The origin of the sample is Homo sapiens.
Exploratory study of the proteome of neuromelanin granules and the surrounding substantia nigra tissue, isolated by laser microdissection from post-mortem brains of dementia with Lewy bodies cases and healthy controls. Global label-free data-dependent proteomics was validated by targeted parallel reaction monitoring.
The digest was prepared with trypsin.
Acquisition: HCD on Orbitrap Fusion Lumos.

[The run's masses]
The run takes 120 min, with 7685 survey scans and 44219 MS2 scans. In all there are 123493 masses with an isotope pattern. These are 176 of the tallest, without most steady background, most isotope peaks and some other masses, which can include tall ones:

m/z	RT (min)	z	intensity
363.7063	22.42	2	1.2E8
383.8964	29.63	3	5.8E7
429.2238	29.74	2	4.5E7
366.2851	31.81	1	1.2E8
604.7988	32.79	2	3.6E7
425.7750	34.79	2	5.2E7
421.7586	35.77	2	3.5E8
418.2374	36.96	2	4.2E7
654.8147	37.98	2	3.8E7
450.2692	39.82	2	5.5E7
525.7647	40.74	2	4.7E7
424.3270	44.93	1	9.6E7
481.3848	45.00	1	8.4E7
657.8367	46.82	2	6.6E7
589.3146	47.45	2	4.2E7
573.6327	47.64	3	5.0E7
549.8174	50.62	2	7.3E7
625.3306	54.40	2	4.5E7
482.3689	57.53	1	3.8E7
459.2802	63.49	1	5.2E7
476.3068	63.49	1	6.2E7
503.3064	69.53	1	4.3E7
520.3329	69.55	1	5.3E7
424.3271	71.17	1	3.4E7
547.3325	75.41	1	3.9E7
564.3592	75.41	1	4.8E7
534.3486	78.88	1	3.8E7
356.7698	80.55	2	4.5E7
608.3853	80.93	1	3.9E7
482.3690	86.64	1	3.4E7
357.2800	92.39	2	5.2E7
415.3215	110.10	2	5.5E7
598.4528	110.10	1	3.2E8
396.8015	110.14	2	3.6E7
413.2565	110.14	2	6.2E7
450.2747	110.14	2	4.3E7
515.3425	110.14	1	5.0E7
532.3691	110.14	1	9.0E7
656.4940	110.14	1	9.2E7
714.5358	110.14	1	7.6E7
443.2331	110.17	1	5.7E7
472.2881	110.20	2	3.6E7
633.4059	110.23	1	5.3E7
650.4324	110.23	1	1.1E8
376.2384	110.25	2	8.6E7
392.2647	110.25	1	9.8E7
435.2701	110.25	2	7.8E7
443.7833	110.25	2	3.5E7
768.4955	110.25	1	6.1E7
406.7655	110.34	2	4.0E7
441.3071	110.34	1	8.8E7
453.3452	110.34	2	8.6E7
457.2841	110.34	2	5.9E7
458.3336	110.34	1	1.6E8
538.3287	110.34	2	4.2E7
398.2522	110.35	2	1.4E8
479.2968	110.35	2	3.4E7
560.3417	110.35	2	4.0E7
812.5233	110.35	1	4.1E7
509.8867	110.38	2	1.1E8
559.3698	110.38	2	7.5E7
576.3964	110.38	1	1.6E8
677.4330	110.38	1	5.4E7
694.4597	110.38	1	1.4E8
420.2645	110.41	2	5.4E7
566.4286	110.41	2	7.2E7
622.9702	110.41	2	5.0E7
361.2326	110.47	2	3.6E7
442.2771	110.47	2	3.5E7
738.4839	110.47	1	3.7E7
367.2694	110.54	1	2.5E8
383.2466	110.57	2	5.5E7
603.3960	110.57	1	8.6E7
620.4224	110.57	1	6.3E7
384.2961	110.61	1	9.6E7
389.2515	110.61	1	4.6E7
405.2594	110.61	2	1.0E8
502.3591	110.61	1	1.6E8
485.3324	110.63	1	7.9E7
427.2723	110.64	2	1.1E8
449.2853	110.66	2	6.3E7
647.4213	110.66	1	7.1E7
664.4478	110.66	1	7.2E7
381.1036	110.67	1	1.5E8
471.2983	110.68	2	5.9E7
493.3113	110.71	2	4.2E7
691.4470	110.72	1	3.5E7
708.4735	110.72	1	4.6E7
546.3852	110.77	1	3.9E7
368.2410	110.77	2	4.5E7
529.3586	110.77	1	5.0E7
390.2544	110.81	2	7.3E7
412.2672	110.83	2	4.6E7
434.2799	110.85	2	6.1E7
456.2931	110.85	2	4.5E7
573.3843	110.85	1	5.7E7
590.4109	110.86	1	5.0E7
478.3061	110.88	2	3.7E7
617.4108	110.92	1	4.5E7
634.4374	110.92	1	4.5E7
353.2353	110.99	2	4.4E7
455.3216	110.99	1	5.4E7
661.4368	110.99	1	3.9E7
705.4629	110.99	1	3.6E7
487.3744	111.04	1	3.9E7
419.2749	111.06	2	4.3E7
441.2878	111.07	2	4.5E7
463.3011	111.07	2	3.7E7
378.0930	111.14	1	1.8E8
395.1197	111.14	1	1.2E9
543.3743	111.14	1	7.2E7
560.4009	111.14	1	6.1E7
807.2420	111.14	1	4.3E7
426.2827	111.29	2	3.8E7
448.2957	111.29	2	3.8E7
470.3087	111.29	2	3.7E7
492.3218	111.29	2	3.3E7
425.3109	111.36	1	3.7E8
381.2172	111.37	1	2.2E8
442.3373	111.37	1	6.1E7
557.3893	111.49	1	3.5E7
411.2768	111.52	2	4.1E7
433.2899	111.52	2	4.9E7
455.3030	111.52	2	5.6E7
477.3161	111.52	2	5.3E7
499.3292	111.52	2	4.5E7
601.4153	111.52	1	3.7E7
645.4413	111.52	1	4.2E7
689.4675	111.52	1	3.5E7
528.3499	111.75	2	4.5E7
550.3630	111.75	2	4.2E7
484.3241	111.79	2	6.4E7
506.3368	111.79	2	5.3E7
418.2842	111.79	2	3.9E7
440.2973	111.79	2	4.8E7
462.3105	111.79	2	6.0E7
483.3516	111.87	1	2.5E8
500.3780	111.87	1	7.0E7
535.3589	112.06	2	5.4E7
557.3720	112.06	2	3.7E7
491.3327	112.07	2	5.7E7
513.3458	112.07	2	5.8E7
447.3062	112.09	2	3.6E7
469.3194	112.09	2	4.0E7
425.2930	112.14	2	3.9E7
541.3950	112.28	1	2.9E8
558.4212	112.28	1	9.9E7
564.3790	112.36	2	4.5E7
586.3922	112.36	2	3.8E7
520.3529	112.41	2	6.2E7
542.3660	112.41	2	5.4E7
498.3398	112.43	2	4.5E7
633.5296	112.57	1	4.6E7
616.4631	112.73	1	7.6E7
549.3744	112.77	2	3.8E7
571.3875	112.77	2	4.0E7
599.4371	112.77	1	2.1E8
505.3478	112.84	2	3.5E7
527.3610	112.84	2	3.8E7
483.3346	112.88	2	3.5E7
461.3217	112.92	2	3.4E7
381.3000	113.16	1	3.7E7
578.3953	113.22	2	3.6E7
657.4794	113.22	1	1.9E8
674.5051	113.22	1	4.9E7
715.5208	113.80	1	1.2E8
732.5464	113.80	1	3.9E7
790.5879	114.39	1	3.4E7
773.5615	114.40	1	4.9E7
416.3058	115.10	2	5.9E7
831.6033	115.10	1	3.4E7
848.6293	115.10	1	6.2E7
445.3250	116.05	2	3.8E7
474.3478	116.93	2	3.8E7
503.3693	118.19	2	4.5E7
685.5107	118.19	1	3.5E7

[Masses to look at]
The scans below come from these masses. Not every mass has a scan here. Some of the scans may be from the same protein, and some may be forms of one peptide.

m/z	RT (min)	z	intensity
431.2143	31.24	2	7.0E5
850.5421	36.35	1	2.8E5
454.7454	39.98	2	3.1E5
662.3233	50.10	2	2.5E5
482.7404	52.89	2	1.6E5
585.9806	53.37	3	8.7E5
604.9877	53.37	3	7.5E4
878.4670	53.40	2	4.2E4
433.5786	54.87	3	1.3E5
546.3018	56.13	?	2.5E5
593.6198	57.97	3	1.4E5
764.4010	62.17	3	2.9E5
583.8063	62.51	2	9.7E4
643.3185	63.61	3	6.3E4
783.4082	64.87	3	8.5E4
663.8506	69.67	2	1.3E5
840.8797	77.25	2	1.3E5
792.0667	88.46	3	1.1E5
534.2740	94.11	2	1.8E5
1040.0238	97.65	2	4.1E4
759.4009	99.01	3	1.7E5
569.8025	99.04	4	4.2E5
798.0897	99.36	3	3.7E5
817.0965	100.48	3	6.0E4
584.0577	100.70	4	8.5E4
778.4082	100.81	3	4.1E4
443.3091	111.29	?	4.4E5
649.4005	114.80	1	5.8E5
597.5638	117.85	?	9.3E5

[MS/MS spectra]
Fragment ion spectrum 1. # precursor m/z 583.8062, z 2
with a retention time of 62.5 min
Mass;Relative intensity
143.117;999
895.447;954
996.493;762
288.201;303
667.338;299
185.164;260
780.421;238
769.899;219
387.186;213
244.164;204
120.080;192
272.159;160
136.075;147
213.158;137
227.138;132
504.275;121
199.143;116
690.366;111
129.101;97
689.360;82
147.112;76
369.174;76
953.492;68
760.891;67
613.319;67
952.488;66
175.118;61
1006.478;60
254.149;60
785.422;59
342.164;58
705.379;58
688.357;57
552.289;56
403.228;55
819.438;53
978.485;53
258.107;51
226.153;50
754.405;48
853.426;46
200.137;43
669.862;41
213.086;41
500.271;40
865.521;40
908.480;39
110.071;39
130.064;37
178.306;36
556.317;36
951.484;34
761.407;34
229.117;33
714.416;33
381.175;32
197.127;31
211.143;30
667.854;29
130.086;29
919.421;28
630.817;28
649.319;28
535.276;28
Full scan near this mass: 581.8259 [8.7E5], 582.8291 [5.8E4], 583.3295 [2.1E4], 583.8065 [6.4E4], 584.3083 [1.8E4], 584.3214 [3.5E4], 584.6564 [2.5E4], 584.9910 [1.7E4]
Annotation:
175.12,y1 +R
288.20,y2 +L
403.23,y3 +D
504.28,y4 +T
667.34,y5 +Y
780.42,y6 +L
895.45,y7 +D
996.49,y8 +T
272.16,b2 +(+57.02)-IT
387.19,b3 +D
500.27,b4 +L
978.49,y8-H2O
254.15,b2-H2O
369.17,b3-H2O
143.12,a1
244.16,a2
229.12,int(DL)
136.08,imm. Y
Rank 1: (+57.02)-ITDLYTDLR (likely, 80%)
Protein: Spectrin beta chain, non-erythrocytic 1 (SPTBN1, Q01082), if the peptide is right

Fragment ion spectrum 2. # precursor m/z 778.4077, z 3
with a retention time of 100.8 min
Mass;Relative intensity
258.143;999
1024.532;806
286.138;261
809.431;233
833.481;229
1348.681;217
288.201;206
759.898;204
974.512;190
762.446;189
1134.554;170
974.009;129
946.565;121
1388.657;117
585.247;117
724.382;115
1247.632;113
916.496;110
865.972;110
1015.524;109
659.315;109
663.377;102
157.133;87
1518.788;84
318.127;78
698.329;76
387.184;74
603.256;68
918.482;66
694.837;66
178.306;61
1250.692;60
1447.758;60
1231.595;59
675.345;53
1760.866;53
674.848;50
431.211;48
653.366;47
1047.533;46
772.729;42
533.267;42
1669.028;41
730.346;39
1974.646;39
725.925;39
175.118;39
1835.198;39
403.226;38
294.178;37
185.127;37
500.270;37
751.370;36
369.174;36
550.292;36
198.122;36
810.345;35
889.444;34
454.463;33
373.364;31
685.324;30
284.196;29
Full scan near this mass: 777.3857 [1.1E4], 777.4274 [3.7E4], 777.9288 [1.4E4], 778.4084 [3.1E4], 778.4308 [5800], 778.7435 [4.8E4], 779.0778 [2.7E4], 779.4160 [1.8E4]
Annotation:
175.12,y1 +R
288.20,y2 +L
403.23,y3 +D
653.37,y5 +HL
918.48,y8 +GAH
1047.53,y9 +E
1134.55,y10 +S
1247.63,y11 +I
1348.68,y12 +T
674.85,y12++
1447.76,y13 +V
724.38,y13++
1518.79,y14 +A
759.90,y14++
809.43,y15++ +V
865.97,y16++ +L
916.50,y17++ +T
974.01,y18++ +D
1024.53,y19++ +T
286.14,b2 +(+57.02)-DI
387.18,b3 +T
603.26,b5 +DT
1015.52,y19-H2O++
369.17,b3-H2O
585.25,b5-H2O
698.33,b6-H2O
258.14,a2
772.73,prec-NH3+++
284.20,int(LVA)
318.13,int(TDT)
431.21,int(ITDT)
675.35,y12++ M+1
974.51,y18++ M+1
Rank 1: (+57.02)-DITDTLVAVTISEGAHHLDLR (possible, 60%); D(+57.02)ITDTLVAVTISEGAHHLDLR (unlikely, 10%)
Protein: Lysosomal Pro-X carboxypeptidase (PRCP, P42785), if the peptide is right

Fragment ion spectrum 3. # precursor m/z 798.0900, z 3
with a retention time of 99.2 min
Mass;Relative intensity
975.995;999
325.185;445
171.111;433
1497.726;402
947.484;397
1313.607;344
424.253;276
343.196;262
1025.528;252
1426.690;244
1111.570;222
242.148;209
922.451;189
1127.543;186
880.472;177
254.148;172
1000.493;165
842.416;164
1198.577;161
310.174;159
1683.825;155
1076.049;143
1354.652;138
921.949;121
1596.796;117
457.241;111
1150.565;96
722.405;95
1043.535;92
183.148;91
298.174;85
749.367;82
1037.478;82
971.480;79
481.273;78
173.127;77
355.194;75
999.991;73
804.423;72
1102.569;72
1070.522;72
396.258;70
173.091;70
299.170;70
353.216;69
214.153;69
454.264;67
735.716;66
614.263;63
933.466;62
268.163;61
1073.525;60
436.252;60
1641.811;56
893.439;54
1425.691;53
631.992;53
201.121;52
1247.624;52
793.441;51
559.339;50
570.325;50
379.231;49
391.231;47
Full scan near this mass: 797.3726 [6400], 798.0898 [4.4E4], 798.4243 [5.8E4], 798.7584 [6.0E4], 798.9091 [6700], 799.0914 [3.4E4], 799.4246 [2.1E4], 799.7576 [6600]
Annotation:
310.17,y2 +YK
457.24,y3 +F
570.33,y4 +L
804.42,y6 +SF
933.47,y7 +E
1070.52,y8 +H
1127.54,y9 +G
1198.58,y10 +A
1313.61,y11 +D
1426.69,y12 +I
1497.73,y13 +A
749.37,y13++
1596.80,y14 +V
1683.83,y15 +S
842.42,y15++
947.48,y17++ +PI
976.00,y18++ +G
1025.53,y19++ +V
1076.05,y20++ +T
1111.57,y21++ +A
171.11,b2 +AV
242.15,b3 +A
343.20,b4 +T
1102.57,y21-H2O++
325.19,b4-H2O
424.25,b5-H2O
481.27,b6-H2O
214.15,a3
173.09,int(AT)
173.13,int(TV-CO)
201.12,int(TV)
254.15,int(VGP)
268.16,int(GPI)
298.17,int(PIS)
355.19,int(TVGP)
Rank 1: AVATVGPISVAIDAGHESFLFYK (confident, 99%)
Protein: Procathepsin L (CTSL, P07711)

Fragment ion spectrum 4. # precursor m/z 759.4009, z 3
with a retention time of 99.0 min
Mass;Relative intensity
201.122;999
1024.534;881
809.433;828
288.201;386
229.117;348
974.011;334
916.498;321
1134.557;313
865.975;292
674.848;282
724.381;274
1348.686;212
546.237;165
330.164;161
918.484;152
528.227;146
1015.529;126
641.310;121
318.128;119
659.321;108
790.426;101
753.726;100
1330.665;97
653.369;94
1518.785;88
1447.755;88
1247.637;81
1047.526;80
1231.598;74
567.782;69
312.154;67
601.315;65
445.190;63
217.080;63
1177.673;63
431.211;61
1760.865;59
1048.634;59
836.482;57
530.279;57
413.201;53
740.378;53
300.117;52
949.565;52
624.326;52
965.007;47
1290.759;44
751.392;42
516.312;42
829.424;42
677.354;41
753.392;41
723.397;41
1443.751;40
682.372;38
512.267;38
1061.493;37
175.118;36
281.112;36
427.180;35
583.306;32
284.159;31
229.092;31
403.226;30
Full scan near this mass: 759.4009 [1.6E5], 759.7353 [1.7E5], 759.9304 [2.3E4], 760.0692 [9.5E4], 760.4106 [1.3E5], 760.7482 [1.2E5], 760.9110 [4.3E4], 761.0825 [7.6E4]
Annotation:
175.12,y1 +R
288.20,y2 +L
403.23,y3 +D
516.31,y4 +L
653.37,y5 +H
790.43,y6 +H
918.48,y8 +GA
1047.53,y9 +E
1134.56,y10 +S
567.78,y10++
1247.64,y11 +I
624.33,y11++
1348.69,y12 +T
674.85,y12++
1447.76,y13 +V
724.38,y13++
1518.79,y14 +A
809.43,y15++ +V
865.98,y16++ +L
916.50,y17++ +T
974.01,y18++ +D
1024.53,y19++ +T
229.12,b2 +DI
330.16,b3 +T
445.19,b4 +D
546.24,b5 +T
659.32,b6 +L
829.42,b8 +VA
1760.87,b17
1330.67,y12-H2O
751.39,y14-NH3++
965.01,y18-H2O++
1015.53,y19-H2O++
312.15,b3-H2O
427.18,b4-H2O
528.23,b5-H2O
641.31,b6-H2O
740.38,b7-H2O
201.12,a2
753.39,prec-H2O+++
753.73,prec-NH3+++
217.08,int(TD)
300.12,int(TDT-H2O)
318.13,int(TDT)
431.21,int(ITDT)
Rank 1: DITDTLVAVTISEGAHHLDLR (confident, 99%)
Protein: Lysosomal Pro-X carboxypeptidase (PRCP, P42785)

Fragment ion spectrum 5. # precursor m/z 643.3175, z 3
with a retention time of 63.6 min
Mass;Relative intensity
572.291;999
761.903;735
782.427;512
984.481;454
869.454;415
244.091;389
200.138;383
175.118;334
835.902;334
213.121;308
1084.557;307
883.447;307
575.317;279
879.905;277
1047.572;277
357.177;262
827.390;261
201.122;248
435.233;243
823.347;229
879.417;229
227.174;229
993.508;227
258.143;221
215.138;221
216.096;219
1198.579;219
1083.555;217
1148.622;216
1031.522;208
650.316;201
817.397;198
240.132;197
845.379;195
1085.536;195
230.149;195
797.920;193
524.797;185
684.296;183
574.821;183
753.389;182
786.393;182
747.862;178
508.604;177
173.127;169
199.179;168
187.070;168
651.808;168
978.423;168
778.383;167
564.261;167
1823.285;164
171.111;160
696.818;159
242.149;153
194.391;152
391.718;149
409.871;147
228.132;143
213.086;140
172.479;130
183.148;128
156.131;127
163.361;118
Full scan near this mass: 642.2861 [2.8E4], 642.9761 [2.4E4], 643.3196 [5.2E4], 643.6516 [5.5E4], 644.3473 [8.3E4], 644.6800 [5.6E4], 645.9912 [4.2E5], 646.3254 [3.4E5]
Annotation:
175.12,y1 +R
572.29,y4 +PHY
782.43,y6 +PL
391.72,y6++
869.45,y7 +S
435.23,y7++
984.48,y8 +D
1083.56,y9 +V
1198.58,y10 +D
650.32,y11++ +T
835.90,y14++ +EEL
879.42,y15++ +S
171.11,b1 +(+57.02)-I
258.14,b2 +S
845.38,b7
240.13,b2-H2O
230.15,a2
Rank 1: (+57.02)-ISEELTDVDSPLPHYR (probable, 85%)
Protein: Ermin (ERMN, Q8TAM6)

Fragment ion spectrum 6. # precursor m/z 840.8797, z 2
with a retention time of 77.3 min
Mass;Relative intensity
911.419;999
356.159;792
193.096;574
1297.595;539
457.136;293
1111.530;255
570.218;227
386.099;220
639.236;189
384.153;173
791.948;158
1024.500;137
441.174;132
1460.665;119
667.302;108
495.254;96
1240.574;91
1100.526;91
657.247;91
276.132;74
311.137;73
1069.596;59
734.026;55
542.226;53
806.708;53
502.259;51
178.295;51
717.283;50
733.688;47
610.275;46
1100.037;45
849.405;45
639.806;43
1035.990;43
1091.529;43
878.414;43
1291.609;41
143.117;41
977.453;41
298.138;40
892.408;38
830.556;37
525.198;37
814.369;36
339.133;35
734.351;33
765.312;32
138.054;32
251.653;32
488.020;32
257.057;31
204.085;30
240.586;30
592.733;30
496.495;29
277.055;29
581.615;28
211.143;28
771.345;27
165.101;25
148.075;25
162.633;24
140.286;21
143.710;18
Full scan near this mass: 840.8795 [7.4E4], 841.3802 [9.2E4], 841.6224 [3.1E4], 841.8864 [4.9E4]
Annotation:
495.25,y4
610.28,y5 +D
667.30,y6 +G
814.37,y7 +F
911.42,y8 +P
1024.50,y9 +L
1111.53,y10 +S
1240.57,y11 +E
1297.60,y12 +G
1460.67,y13 +Y
384.15,b2 +(+57.02)-YY
441.17,b3 +G
570.22,b4 +E
657.25,b5 +S
639.24,b5-H2O
193.10,a1
356.16,a2
211.14,int(LP)
Rank 1: (+57.02)-YYGESLPFGDNSFK (probable, 85%)
Protein: Lysosomal Pro-X carboxypeptidase (PRCP, P42785)

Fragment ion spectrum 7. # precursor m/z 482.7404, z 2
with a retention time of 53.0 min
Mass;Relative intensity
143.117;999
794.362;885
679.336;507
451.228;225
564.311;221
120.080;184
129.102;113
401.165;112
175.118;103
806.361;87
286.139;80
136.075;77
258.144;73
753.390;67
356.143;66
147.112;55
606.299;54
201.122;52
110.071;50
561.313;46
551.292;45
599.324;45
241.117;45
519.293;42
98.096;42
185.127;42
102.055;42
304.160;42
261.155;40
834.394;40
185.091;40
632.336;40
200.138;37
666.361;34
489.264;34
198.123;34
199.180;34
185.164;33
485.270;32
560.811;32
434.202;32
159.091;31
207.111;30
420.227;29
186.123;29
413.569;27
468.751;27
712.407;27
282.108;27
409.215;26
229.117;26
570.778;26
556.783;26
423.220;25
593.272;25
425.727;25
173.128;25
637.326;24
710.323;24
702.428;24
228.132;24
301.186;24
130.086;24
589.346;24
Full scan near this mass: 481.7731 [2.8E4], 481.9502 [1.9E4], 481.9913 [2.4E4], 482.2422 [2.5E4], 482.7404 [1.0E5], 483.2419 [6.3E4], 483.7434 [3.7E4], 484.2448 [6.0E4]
Annotation:
175.12,y1 +R
304.16,y2 +E
451.23,y3 +F
564.31,y4 +I
679.34,y5 +D
794.36,y6 +D
286.14,b2 +(+57.02)-ID
401.17,b3 +D
434.20,y3-NH3
143.12,a1
258.14,a2
201.12,int(DI-CO)
229.12,int(DI)
102.06,imm. E
120.08,imm. F
Rank 1: (+57.02)-IDDIFER (probable, 85%)
Protein: Spectrin beta chain, non-erythrocytic 1 (SPTBN1, Q01082)

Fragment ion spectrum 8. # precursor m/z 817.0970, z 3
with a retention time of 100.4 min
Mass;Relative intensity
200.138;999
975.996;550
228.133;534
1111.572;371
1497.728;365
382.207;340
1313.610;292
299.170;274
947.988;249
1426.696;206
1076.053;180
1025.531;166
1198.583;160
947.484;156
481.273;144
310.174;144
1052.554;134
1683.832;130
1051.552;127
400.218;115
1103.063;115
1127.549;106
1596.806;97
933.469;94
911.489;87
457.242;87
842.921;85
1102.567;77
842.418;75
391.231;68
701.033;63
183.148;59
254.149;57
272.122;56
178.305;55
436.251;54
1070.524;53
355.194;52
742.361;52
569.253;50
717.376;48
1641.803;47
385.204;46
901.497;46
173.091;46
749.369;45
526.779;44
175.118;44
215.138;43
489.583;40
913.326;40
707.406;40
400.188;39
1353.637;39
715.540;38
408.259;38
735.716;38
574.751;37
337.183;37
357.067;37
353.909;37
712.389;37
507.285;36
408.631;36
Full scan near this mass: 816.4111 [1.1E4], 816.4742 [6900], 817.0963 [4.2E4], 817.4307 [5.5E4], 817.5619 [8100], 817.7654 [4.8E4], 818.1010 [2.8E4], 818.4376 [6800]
Compared with scan 3, this peptide measures about 57.02 Da heavier. The peaks in common include scan 3's y14, y15, y15++, y17++, y18++, y19++, y20++ and y21++. Moved by the same mass: that scan's b2 to 228.13, b3 to 299.17, b4 to 400.22.
Annotation:
310.17,y2 +YK
457.24,y3 +F
933.47,y7
1070.52,y8 +H
1127.55,y9 +G
1198.58,y10 +A
1313.61,y11 +D
1426.70,y12 +I
1497.73,y13 +A
749.37,y13++
1596.81,y14 +V
1683.83,y15 +S
842.42,y15++
947.48,y17++ +PI
976.00,y18++ +G
1025.53,y19++ +V
1076.05,y20++ +T
1111.57,y21++ +A
228.13,b2 +(+57.02)-AV
299.17,b3 +A
400.22,b4 +T
1102.57,y21-H2O++
1103.06,y21-NH3++
382.21,b4-H2O
481.27,b5-H2O
200.14,a2
173.09,int(AT)
254.15,int(VGP)
355.19,int(TVGP)
842.92,y15++ M+1
947.99,y17++ M+1
Rank 1: (+57.02)-AVATVGPISVAIDAGHESFLFYK (likely, 65%)
Protein: Procathepsin L (CTSL, P07711), if the peptide is right

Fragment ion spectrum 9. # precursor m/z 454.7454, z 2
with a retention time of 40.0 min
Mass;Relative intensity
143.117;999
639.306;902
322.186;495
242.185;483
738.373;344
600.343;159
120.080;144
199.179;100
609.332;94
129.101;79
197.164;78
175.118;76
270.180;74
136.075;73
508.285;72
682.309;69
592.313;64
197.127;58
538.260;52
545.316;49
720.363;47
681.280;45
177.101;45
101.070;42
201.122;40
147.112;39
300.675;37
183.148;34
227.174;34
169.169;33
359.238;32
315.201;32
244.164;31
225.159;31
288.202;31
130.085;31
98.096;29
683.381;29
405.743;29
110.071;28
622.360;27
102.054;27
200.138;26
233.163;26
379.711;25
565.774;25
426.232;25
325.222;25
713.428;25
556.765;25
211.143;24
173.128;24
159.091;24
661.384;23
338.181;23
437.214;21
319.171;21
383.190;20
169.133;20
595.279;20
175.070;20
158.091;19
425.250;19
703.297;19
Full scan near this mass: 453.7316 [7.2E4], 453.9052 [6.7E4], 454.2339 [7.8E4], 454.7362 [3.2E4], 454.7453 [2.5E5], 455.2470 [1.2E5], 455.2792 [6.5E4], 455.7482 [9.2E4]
Annotation:
175.12,y1 +R
322.19,y2 +F
437.21,y3 +D
538.26,y4 +T
639.31,y5 +T
738.37,y6 +V
270.18,b2 +(+57.02)-IV
158.09,y1-NH3
720.36,y6-H2O
143.12,a1
242.19,a2
173.13,int(VT-CO)
201.12,int(VT)
120.08,imm. F
Rank 1: (+57.02)-IVTTDFR (probable, 85%)
Protein: Lysosomal Pro-X carboxypeptidase (PRCP, P42785)

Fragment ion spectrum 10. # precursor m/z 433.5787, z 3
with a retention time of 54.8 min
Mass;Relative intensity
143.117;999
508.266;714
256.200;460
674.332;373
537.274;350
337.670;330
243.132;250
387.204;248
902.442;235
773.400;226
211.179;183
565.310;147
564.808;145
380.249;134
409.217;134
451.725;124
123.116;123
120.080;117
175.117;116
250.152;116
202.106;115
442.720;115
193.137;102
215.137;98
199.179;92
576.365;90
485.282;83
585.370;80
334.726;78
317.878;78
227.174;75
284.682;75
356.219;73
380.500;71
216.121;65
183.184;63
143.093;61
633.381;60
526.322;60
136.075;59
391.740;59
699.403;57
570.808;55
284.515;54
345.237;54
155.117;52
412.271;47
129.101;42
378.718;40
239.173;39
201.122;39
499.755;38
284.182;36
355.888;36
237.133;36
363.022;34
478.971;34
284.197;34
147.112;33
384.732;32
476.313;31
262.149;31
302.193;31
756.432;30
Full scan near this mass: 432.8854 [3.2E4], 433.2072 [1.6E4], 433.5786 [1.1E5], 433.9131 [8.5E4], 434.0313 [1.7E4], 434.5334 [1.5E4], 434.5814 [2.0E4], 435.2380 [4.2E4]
Annotation:
175.12,y1 +R
262.15,y2 +S
409.22,y3 +F
537.27,y4 +Q
674.33,y5 +H
337.67,y5++
773.40,y6 +V
387.20,y6++
902.44,y7 +E
451.73,y7++
508.27,y8++ +L
564.81,y9++ +I
284.20,b2 +(+57.02)-LI
526.32,b4 +LE
442.72,y7-H2O++
499.76,y8-NH3++
143.12,a1
256.20,a2
199.18,int(IL-CO)
215.14,int(LE-CO)
227.17,int(IL)
237.13,int(VH)
243.13,int(LE)
356.22,int(ILE)
120.08,imm. F
565.31,y9++ M+1
Rank 1: (+57.02)-LILEVHQFSR (probable, 85%)
Protein: Spectrin beta chain, non-erythrocytic 1 (SPTBN1, Q01082)

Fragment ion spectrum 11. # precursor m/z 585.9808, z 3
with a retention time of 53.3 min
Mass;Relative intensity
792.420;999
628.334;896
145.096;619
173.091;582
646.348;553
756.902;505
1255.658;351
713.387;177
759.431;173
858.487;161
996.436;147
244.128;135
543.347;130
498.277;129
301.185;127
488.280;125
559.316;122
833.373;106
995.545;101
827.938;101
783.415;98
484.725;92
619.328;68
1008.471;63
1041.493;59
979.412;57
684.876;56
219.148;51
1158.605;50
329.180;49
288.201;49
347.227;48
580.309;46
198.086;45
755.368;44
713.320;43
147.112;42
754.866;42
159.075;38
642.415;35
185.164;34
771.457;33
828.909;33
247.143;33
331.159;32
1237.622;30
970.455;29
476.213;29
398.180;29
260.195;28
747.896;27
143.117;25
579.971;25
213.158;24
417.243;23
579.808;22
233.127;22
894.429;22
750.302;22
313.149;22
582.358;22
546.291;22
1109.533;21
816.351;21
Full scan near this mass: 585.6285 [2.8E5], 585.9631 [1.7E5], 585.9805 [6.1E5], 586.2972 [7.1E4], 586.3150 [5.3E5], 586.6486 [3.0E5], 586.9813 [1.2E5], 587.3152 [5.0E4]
Annotation:
147.11,y1 +K
260.20,y2 +L
347.23,y3 +S
543.35,y5 +PV
642.42,y6 +V
771.46,y7 +E
858.49,y8 +S
995.55,y9 +H
498.28,y9++
1158.61,y10 +Y
579.81,y10++
1255.66,y11 +P
628.33,y11++
684.88,y12++ +I
713.39,y13++ +G
756.90,y14++ +S
792.42,y15++ +A
827.94,y16++ +A
173.09,b2 +TA
244.13,b3 +A
331.16,b4 +S
619.33,y11-H2O++
747.90,y14-H2O++
783.42,y15-H2O++
313.15,b4-H2O
145.10,a2
579.97,prec-H2O+++
159.08,int(AS)
329.18,int(ASGI)
398.18,int(PYH)
713.32,int(PYHSEV)
580.31,prec-H2O+++ M+1
Rank 1: TAASGIPYHSEVPVSLK (confident, 99%)
Protein: Spectrin beta chain, non-erythrocytic 1 (SPTBN1, Q01082)
Looks chimeric with: VFDKDGNGYISAAELR (3+, m/z 585.63): b2 247.14, y2 288.20, y3 417.24, y4 488.28, y5 559.32, y6 646.35, y7 759.43, b8 833.37, b9 996.44

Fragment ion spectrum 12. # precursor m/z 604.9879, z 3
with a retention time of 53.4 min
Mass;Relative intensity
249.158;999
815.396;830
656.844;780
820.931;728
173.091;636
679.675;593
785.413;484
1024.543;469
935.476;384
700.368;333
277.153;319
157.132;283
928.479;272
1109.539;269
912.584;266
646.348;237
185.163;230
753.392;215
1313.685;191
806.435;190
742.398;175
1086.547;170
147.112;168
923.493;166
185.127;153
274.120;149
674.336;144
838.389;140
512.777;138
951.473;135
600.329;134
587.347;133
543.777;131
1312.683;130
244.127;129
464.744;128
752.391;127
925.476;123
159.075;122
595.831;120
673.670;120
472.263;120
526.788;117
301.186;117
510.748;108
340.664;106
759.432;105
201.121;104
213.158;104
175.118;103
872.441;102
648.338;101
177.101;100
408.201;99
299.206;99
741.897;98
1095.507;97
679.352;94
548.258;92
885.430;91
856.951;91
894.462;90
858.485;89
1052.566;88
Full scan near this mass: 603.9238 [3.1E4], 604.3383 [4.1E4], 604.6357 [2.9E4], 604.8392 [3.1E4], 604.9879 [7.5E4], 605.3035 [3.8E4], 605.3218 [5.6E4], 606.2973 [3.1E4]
Annotation:
147.11,y1 +K
858.49,y8
1052.57,y9 +H(+57.02)
526.79,y9++
1312.68,y11 +PY
656.84,y11++
741.90,y13++ +GI
785.41,y14++ +S
820.93,y15++ +A
173.09,b2 +TA
244.13,b3 +A
742.40,y13++ M+1
1313.69,y11 M+1
Rank 1: TAASGIPYH(+57.02)SEVPVSLK (possible, 40%)
Protein: Spectrin beta chain, non-erythrocytic 1 (SPTBN1, Q01082), if the peptide is right

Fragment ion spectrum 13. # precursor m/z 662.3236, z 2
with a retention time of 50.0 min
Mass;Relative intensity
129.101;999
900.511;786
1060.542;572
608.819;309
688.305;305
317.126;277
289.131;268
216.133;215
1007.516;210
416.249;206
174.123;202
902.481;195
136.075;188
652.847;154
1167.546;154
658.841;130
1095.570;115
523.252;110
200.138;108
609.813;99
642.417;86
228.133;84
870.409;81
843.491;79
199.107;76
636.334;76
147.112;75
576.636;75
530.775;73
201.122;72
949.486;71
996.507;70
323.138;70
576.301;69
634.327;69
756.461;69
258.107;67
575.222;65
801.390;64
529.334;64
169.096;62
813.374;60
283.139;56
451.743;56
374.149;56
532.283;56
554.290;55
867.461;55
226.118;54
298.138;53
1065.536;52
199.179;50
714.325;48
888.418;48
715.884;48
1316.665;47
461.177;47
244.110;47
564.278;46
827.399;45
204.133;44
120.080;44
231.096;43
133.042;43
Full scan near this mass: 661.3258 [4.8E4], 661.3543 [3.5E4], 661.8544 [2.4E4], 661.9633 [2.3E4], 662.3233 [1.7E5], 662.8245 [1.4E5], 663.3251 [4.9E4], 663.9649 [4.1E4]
Annotation:
147.11,y1 +K
523.25,y5
636.33,y6 +I
688.31,b5
801.39,b6 +I
129.10,y1-H2O
200.14,y2-H2O
201.12,y2-NH3
133.04,imm. C(cam)
Rank 1: LEEC(+57.02)RIMSSAK (possible, 50%)
Protein: Phosphatidylinositol 4,5-bisphosphate 3-kinase catalytic subunit alpha isoform (PIK3CA, P42336), if the peptide is right

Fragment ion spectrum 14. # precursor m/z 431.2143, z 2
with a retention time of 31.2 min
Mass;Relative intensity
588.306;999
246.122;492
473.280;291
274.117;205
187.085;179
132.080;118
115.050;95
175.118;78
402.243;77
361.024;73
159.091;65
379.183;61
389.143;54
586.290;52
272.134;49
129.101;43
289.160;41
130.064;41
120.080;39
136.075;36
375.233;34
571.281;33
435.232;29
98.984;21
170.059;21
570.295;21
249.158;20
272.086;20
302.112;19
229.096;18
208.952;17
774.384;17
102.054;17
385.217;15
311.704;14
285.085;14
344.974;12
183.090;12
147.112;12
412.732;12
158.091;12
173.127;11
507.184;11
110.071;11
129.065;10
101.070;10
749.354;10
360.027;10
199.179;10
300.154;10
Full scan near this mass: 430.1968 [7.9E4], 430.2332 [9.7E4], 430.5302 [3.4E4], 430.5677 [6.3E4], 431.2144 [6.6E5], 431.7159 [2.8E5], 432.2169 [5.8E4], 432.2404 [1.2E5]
Annotation:
175.12,y1 +R
289.16,y2 +N
402.24,y3 +I
473.28,y4 +A
588.31,y5 +D
774.38,y6 +W
274.12,b2 +SW
389.14,b3 +D
158.09,y1-NH3
272.13,y2-NH3
385.22,y3-NH3
570.30,y5-H2O
571.28,y5-NH3
379.18,y6-NH3++
246.12,a2
300.15,int(DAI)
302.11,int(WD)
159.09,imm. W
Rank 1: SWDAINR (confident, 99%)
Protein: Lysosomal Pro-X carboxypeptidase (PRCP, P42785)

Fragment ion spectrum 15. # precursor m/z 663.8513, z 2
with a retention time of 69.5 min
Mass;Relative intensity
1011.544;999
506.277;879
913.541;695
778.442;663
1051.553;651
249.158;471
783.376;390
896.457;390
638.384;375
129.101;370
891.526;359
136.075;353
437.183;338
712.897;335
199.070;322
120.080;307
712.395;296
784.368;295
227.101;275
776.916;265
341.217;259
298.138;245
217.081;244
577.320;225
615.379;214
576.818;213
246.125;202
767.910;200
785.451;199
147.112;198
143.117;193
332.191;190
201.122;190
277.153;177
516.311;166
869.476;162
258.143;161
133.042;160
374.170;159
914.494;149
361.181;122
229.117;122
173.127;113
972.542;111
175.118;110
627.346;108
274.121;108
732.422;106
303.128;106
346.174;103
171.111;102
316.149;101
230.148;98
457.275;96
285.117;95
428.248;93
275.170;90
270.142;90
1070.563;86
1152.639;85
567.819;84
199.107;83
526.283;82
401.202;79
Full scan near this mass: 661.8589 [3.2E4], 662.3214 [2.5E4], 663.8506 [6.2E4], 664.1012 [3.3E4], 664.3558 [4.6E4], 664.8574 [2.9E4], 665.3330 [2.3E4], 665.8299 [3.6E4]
Annotation:
147.11,y1 +K
341.22,y3 +PP
428.25,y4 +S
638.38,y6 +PL
785.45,y7 +F
914.49,y8 +E
1011.54,y9 +P
506.28,y9++
217.08,b2 +ES
316.15,b3 +V
129.10,y1-H2O
199.07,b2-H2O
298.14,b3-H2O
374.17,int(PEF)
120.08,imm. F
Rank 1: ESVPEFPLSPPK (confident, 99%)
Protein: Stathmin (STMN1, P16949)
Looks chimeric with: LYC(+57.02)IYVAIGQK (2+, m/z 664.36): y2 275.17, b2 277.15, y3 332.19, b3 437.18, y5 516.31, y6 615.38, y7 778.44, y8 891.53, y9 1051.55

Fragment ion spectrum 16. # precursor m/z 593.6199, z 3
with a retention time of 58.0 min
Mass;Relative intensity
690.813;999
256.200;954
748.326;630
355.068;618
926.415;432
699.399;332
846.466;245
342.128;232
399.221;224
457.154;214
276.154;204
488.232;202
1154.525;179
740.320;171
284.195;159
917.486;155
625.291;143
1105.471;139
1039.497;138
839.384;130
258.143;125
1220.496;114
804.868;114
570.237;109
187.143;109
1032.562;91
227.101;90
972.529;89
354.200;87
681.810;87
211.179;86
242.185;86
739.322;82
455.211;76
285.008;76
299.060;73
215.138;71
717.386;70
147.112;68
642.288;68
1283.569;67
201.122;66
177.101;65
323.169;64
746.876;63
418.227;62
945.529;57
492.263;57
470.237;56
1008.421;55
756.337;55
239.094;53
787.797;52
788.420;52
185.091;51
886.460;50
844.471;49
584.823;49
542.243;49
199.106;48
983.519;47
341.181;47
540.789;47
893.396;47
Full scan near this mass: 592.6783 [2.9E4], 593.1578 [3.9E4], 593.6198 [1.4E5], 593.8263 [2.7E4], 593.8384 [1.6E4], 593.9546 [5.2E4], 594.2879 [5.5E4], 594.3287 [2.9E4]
Annotation:
147.11,y1 +K
276.15,y2 +E
488.23,y4 +PD
625.29,y5 +H
740.32,y6 +D
839.38,y7 +V
926.42,y8 +S
1039.50,y9 +I
1154.53,y10 +D
1283.57,y11 +E
642.29,y11++
690.81,y12++ +P
748.33,y13++ +D
804.87,y14++ +L
284.20,b2 +(+57.02)-LL
399.22,b3 +D
258.14,y2-H2O
681.81,y12-H2O++
739.32,y13-H2O++
256.20,a2
199.11,int(PE-CO)
201.12,int(IS)
227.10,int(PE)
342.13,int(DPE)
455.21,int(LDPE)
457.15,int(DPED)
542.24,int(PEDIS)
Rank 1: (+57.02)-LLDPEDISVDHPDEK (likely, 80%)
Protein: Spectrin beta chain, non-erythrocytic 1 (SPTBN1, Q01082), if the peptide is right

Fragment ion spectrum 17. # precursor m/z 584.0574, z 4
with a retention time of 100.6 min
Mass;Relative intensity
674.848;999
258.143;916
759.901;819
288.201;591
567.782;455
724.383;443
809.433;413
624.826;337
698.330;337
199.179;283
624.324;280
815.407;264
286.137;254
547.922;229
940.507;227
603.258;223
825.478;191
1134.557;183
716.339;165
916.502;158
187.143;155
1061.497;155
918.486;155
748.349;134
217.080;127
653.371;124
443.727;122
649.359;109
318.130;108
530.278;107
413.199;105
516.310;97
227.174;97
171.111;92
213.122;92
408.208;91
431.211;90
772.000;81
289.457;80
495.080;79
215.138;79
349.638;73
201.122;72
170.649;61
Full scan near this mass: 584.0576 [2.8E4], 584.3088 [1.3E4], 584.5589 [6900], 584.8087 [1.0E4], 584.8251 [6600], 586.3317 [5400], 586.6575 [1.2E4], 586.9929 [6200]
Annotation:
288.20,y2 +LR
516.31,y4 +LD
653.37,y5 +H
918.49,y8 +GAH
1134.56,y10 +SE
567.78,y10++
624.32,y11++ +I
674.85,y12++ +T
724.38,y13++ +V
759.90,y14++ +A
809.43,y15++ +V
916.50,y17++ +TL
286.14,b2 +D(+57.02)I
603.26,b5 +TDT
716.34,b6 +L
815.41,b7 +V
698.33,b6-H2O
258.14,a2
171.11,int(VA)
187.14,int(IT-CO)
201.12,int(VT)
215.14,int(IT)
217.08,int(TD)
318.13,int(TDT)
431.21,int(ITDT)
624.83,y11++ M+1
Rank 1: D(+57.02)ITDTLVAVTISEGAHHLDLR (unlikely, 35%); (+57.02)-DITDTLVAVTISEGAHHLDLR (unlikely, 20%)
Protein: Lysosomal Pro-X carboxypeptidase (PRCP, P42785), if the peptide is right

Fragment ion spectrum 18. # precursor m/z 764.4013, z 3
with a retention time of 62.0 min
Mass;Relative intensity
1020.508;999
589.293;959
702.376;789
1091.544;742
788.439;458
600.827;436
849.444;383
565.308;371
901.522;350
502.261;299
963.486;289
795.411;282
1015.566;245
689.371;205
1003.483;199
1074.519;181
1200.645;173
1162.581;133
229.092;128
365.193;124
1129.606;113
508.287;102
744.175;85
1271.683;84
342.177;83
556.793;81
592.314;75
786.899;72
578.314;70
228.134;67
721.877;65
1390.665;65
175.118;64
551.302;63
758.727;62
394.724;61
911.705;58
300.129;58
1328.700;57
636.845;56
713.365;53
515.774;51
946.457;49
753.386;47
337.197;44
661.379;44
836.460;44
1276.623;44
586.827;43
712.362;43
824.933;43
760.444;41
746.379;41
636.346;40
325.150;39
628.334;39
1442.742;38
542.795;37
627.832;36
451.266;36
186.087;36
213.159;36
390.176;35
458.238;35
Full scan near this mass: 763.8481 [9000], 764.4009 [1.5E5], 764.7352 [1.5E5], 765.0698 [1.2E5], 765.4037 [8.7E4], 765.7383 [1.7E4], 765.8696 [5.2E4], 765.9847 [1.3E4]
Annotation:
175.12,y1 +R
502.26,y4 +PTE
589.29,y5 +S
702.38,y6 +I
849.44,y7 +F
963.49,y8 +N
1020.51,y9 +G
1091.54,y10 +A
1162.58,y11 +A
1276.62,y12 +N
1390.67,y13 +N
228.13,b3 +VAG
365.19,b4 +H
689.37,b7 +PNI
788.44,b8 +V
394.72,b8++
901.52,b9 +I
451.27,b9++
1015.57,b10 +N
508.29,b10++
1129.61,b11 +N
565.31,b11++
1200.65,b12 +A
600.83,b12++
1271.68,b13 +A
636.35,b13++
1328.70,b14 +G
1442.74,b15 +N
721.88,b15++
795.41,b16++ +F
946.46,y8-NH3
1003.48,y9-NH3
1074.52,y10-NH3
556.79,b11-NH3++
592.31,b12-NH3++
627.83,b13-NH3++
713.37,b15-NH3++
786.90,b16-NH3++
337.20,a4
661.38,a7
760.44,a8
758.73,prec-NH3+++
186.09,int(NA)
213.16,int(IV)
229.09,int(NN)
300.13,int(NNA)
342.18,int(INN)
390.18,int(AGNF)
628.33,b13-NH3++ M+1
636.85,b13++ M+1
Rank 1: VAGHPNIVINNAAGNFISPTER (confident, 99%)
Protein: 2,4-dienoyl-CoA reductase [(3E)-enoyl-CoA-producing], mitochondrial (DECR1, Q16698)

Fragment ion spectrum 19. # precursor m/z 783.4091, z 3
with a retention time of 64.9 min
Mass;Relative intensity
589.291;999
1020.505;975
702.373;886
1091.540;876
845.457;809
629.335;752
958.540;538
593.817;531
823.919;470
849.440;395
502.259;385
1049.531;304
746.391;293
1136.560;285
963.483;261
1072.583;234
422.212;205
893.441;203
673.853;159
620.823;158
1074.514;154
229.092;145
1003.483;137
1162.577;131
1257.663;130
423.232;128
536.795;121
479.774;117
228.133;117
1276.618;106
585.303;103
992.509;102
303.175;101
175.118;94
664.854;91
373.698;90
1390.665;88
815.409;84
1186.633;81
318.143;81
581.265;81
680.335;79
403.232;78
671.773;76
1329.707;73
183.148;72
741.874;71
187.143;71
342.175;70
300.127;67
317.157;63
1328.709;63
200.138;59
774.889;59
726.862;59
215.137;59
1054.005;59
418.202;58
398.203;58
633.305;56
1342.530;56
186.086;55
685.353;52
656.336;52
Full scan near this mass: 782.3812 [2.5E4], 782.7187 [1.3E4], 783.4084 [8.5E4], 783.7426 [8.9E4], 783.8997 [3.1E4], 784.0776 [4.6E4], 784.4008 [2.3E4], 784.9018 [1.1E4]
Annotation:
175.12,y1 +R
502.26,y4 +PTE
589.29,y5 +S
702.37,y6 +I
849.44,y7 +F
963.48,y8 +N
1020.51,y9 +G
1091.54,y10 +A
1162.58,y11 +A
1276.62,y12 +N
1390.67,y13 +N
228.13,b3 +VAG
422.21,b4 +H(+57.02)
633.31,b6 +PN
317.16,b6++
746.39,b7 +I
373.70,b7++
845.46,b8 +V
423.23,b8++
958.54,b9 +I
479.77,b9++
1072.58,b10 +N
536.80,b10++
1186.63,b11 +N
593.82,b11++
1257.66,b12 +A
629.34,b12++
1328.71,b13 +A
664.85,b13++
823.92,b16++ +GNF
685.35,y6-NH3
1003.48,y9-NH3
1074.51,y10-NH3
585.30,b11-NH3++
620.82,b12-NH3++
656.34,b13-NH3++
741.87,b15-NH3++
815.41,b16-NH3++
200.14,a3
186.09,int(NA)
229.09,int(NN)
300.13,int(NNA)
342.18,int(INN)
1329.71,b13 M+1
Rank 1: VAGH(+57.02)PNIVINNAAGNFISPTER (possible, 45%); (+57.02)-VAGHPNIVINNAAGNFISPTER (unlikely, 10%)
Protein: 2,4-dienoyl-CoA reductase [(3E)-enoyl-CoA-producing], mitochondrial (DECR1, Q16698), if the peptide is right

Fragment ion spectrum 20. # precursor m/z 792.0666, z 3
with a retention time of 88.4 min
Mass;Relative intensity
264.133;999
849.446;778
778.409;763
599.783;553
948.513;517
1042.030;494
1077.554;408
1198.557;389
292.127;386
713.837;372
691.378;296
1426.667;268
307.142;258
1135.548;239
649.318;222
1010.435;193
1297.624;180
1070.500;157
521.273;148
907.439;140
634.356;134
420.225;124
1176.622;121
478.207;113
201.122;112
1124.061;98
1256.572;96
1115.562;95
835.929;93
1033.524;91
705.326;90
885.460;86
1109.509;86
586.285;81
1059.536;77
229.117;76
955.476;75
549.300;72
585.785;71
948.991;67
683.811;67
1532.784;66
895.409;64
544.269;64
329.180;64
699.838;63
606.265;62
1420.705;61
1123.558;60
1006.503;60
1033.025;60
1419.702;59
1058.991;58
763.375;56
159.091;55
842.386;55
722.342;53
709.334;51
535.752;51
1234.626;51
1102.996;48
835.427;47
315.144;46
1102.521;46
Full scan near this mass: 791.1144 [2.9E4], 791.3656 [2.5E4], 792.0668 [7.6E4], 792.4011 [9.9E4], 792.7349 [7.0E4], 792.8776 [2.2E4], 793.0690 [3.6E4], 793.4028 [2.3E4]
Annotation:
1070.50,b8
535.75,b8++
1198.56,b9 +Q
599.78,b9++
1297.62,b10 +V
649.32,b10++
1426.67,b11 +E
713.84,b11++
907.44,b14++ +KMQ
1059.54,y9-H2O
705.33,b11-NH3++
Rank 1: (+42.01)-EVEEIYKHQVEKMQAPAFR (possible, 60%); (+42.01)-EVEEIYKHQEVKMQAPAFR (unlikely, 15%)

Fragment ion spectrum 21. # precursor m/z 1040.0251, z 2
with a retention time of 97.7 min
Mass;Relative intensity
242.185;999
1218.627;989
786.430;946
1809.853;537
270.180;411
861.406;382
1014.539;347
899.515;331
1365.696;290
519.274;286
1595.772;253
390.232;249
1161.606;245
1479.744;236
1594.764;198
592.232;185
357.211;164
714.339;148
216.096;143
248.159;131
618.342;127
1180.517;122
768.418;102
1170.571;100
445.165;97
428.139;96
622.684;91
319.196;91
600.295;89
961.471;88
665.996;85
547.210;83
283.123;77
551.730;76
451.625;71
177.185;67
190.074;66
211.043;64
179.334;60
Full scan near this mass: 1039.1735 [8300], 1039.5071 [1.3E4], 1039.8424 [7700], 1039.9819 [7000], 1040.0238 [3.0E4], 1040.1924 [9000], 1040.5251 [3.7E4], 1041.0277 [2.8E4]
Annotation:
248.16,y2 +TK
319.20,y3 +A
390.23,y4 +A
519.27,y5 +E
618.34,y6 +V
786.43,y8 +PA
899.52,y9 +L
1014.54,y10 +D
1161.61,y11 +F
1218.63,y12 +G
1365.70,y13 +F
1479.74,y14 +N
1594.76,y15 +D
1809.85,y17 +SQ
270.18,b2 +(+57.02)-LV
357.21,b3 +S
600.30,b5 +QD
714.34,b6 +N
861.41,b7 +F
1180.52,b10 +GFD
768.42,y8-H2O
242.19,a2
216.10,int(SQ)
445.17,int(SQDN)
1595.77,y15 M+1
Rank 1: (+57.02)-LVSQDNFGFDLPAVEAATK (likely, 70%)
Protein: Spectrin beta chain, non-erythrocytic 1 (SPTBN1, Q01082), if the peptide is right

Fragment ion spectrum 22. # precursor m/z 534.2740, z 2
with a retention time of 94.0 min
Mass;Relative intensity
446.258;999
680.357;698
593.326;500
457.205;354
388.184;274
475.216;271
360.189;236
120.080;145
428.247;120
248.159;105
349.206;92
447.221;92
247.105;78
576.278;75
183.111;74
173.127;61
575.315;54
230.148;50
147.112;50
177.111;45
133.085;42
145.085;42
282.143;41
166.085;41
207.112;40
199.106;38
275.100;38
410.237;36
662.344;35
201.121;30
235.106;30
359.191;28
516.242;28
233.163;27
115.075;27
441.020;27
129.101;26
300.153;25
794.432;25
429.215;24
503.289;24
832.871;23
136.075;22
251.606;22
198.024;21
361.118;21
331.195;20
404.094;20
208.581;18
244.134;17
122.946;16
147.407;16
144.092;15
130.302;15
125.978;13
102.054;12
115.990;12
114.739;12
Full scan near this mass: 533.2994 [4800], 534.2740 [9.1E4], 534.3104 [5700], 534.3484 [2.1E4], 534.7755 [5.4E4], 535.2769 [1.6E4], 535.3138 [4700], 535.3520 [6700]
Annotation:
147.11,y1 +K
593.33,y5
680.36,y6 +S
388.18,b4
475.22,b5 +S
129.10,y1-H2O
230.15,y2-CH4SO
575.32,y5-H2O
662.34,y6-H2O
457.21,b5-H2O
173.13,int(SL-CO)
183.11,int(SL-H2O)
201.12,int(SL)
447.22,int(LVSM(+15.99))
Rank 1: SGKDSLVSM(+15.99)K (possible, 60%)
Protein: Leucine-rich repeat and guanylate kinase domain-containing protein (LRGUK, Q96M69), if the peptide is right

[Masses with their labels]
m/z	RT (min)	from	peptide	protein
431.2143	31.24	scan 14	SWDAINR	PRCP
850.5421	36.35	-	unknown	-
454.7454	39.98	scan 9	(+57.02)-IVTTDFR	PRCP
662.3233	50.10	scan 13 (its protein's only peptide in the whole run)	LEEC(+57.02)RIMSSAK (uncertain)	PIK3CA, if the peptide is right (rests on one peptide)
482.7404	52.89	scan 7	(+57.02)-IDDIFER	SPTBN1
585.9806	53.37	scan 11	TAASGIPYHSEVPVSLK	SPTBN1
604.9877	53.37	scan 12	TAASGIPYH(+57.02)SEVPVSLK (only a guess)	SPTBN1, if the peptide is right
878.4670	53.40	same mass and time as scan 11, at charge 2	TAASGIPYHSEVPVSLK	SPTBN1
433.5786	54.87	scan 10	(+57.02)-LILEVHQFSR	SPTBN1
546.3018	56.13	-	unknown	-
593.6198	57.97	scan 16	(+57.02)-LLDPEDISVDHPDEK (uncertain)	SPTBN1, if the peptide is right
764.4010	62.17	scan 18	VAGHPNIVINNAAGNFISPTER	DECR1
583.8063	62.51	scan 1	(+57.02)-ITDLYTDLR (uncertain)	SPTBN1, if the peptide is right
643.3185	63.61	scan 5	(+57.02)-ISEELTDVDSPLPHYR	ERMN
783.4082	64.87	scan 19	VAGH(+57.02)PNIVINNAAGNFISPTER (only a guess)	DECR1, if the peptide is right
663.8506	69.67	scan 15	ESVPEFPLSPPK	STMN1
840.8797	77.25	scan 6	(+57.02)-YYGESLPFGDNSFK	PRCP
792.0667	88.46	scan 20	(+42.01)-EVEEIYKHQVEKMQAPAFR (uncertain)	-
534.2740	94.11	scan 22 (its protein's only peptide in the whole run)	SGKDSLVSM(+15.99)K (uncertain)	LRGUK, if the peptide is right (rests on one peptide)
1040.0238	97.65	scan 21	(+57.02)-LVSQDNFGFDLPAVEAATK (uncertain)	SPTBN1, if the peptide is right
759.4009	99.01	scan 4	DITDTLVAVTISEGAHHLDLR	PRCP
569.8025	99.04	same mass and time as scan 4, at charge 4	DITDTLVAVTISEGAHHLDLR	PRCP
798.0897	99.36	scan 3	AVATVGPISVAIDAGHESFLFYK	CTSL
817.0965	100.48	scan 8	(+57.02)-AVATVGPISVAIDAGHESFLFYK (uncertain)	CTSL, if the peptide is right
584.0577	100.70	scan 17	D(+57.02)ITDTLVAVTISEGAHHLDLR (only a guess)	PRCP, if the peptide is right
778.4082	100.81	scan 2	(+57.02)-DITDTLVAVTISEGAHHLDLR (uncertain)	PRCP, if the peptide is right
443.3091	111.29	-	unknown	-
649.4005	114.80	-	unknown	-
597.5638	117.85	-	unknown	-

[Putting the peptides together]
- Scans 4, 6, 9 and 14: 4 peptides of Lysosomal Pro-X carboxypeptidase (PRCP, P42785). These scans cover residues 124-137, 221-227, 240-246 and 440-460 of its 496 residues. Scans 2 and 17 may belong here too.
- Scans 7, 10 and 11: 3 peptides of Spectrin beta chain, non-erythrocytic 1 (SPTBN1, Q01082). These scans cover residues 1541-1547, 2015-2024 and 2242-2258 of its 2364 residues. Scans 1, 12, 16 and 21 may belong here too.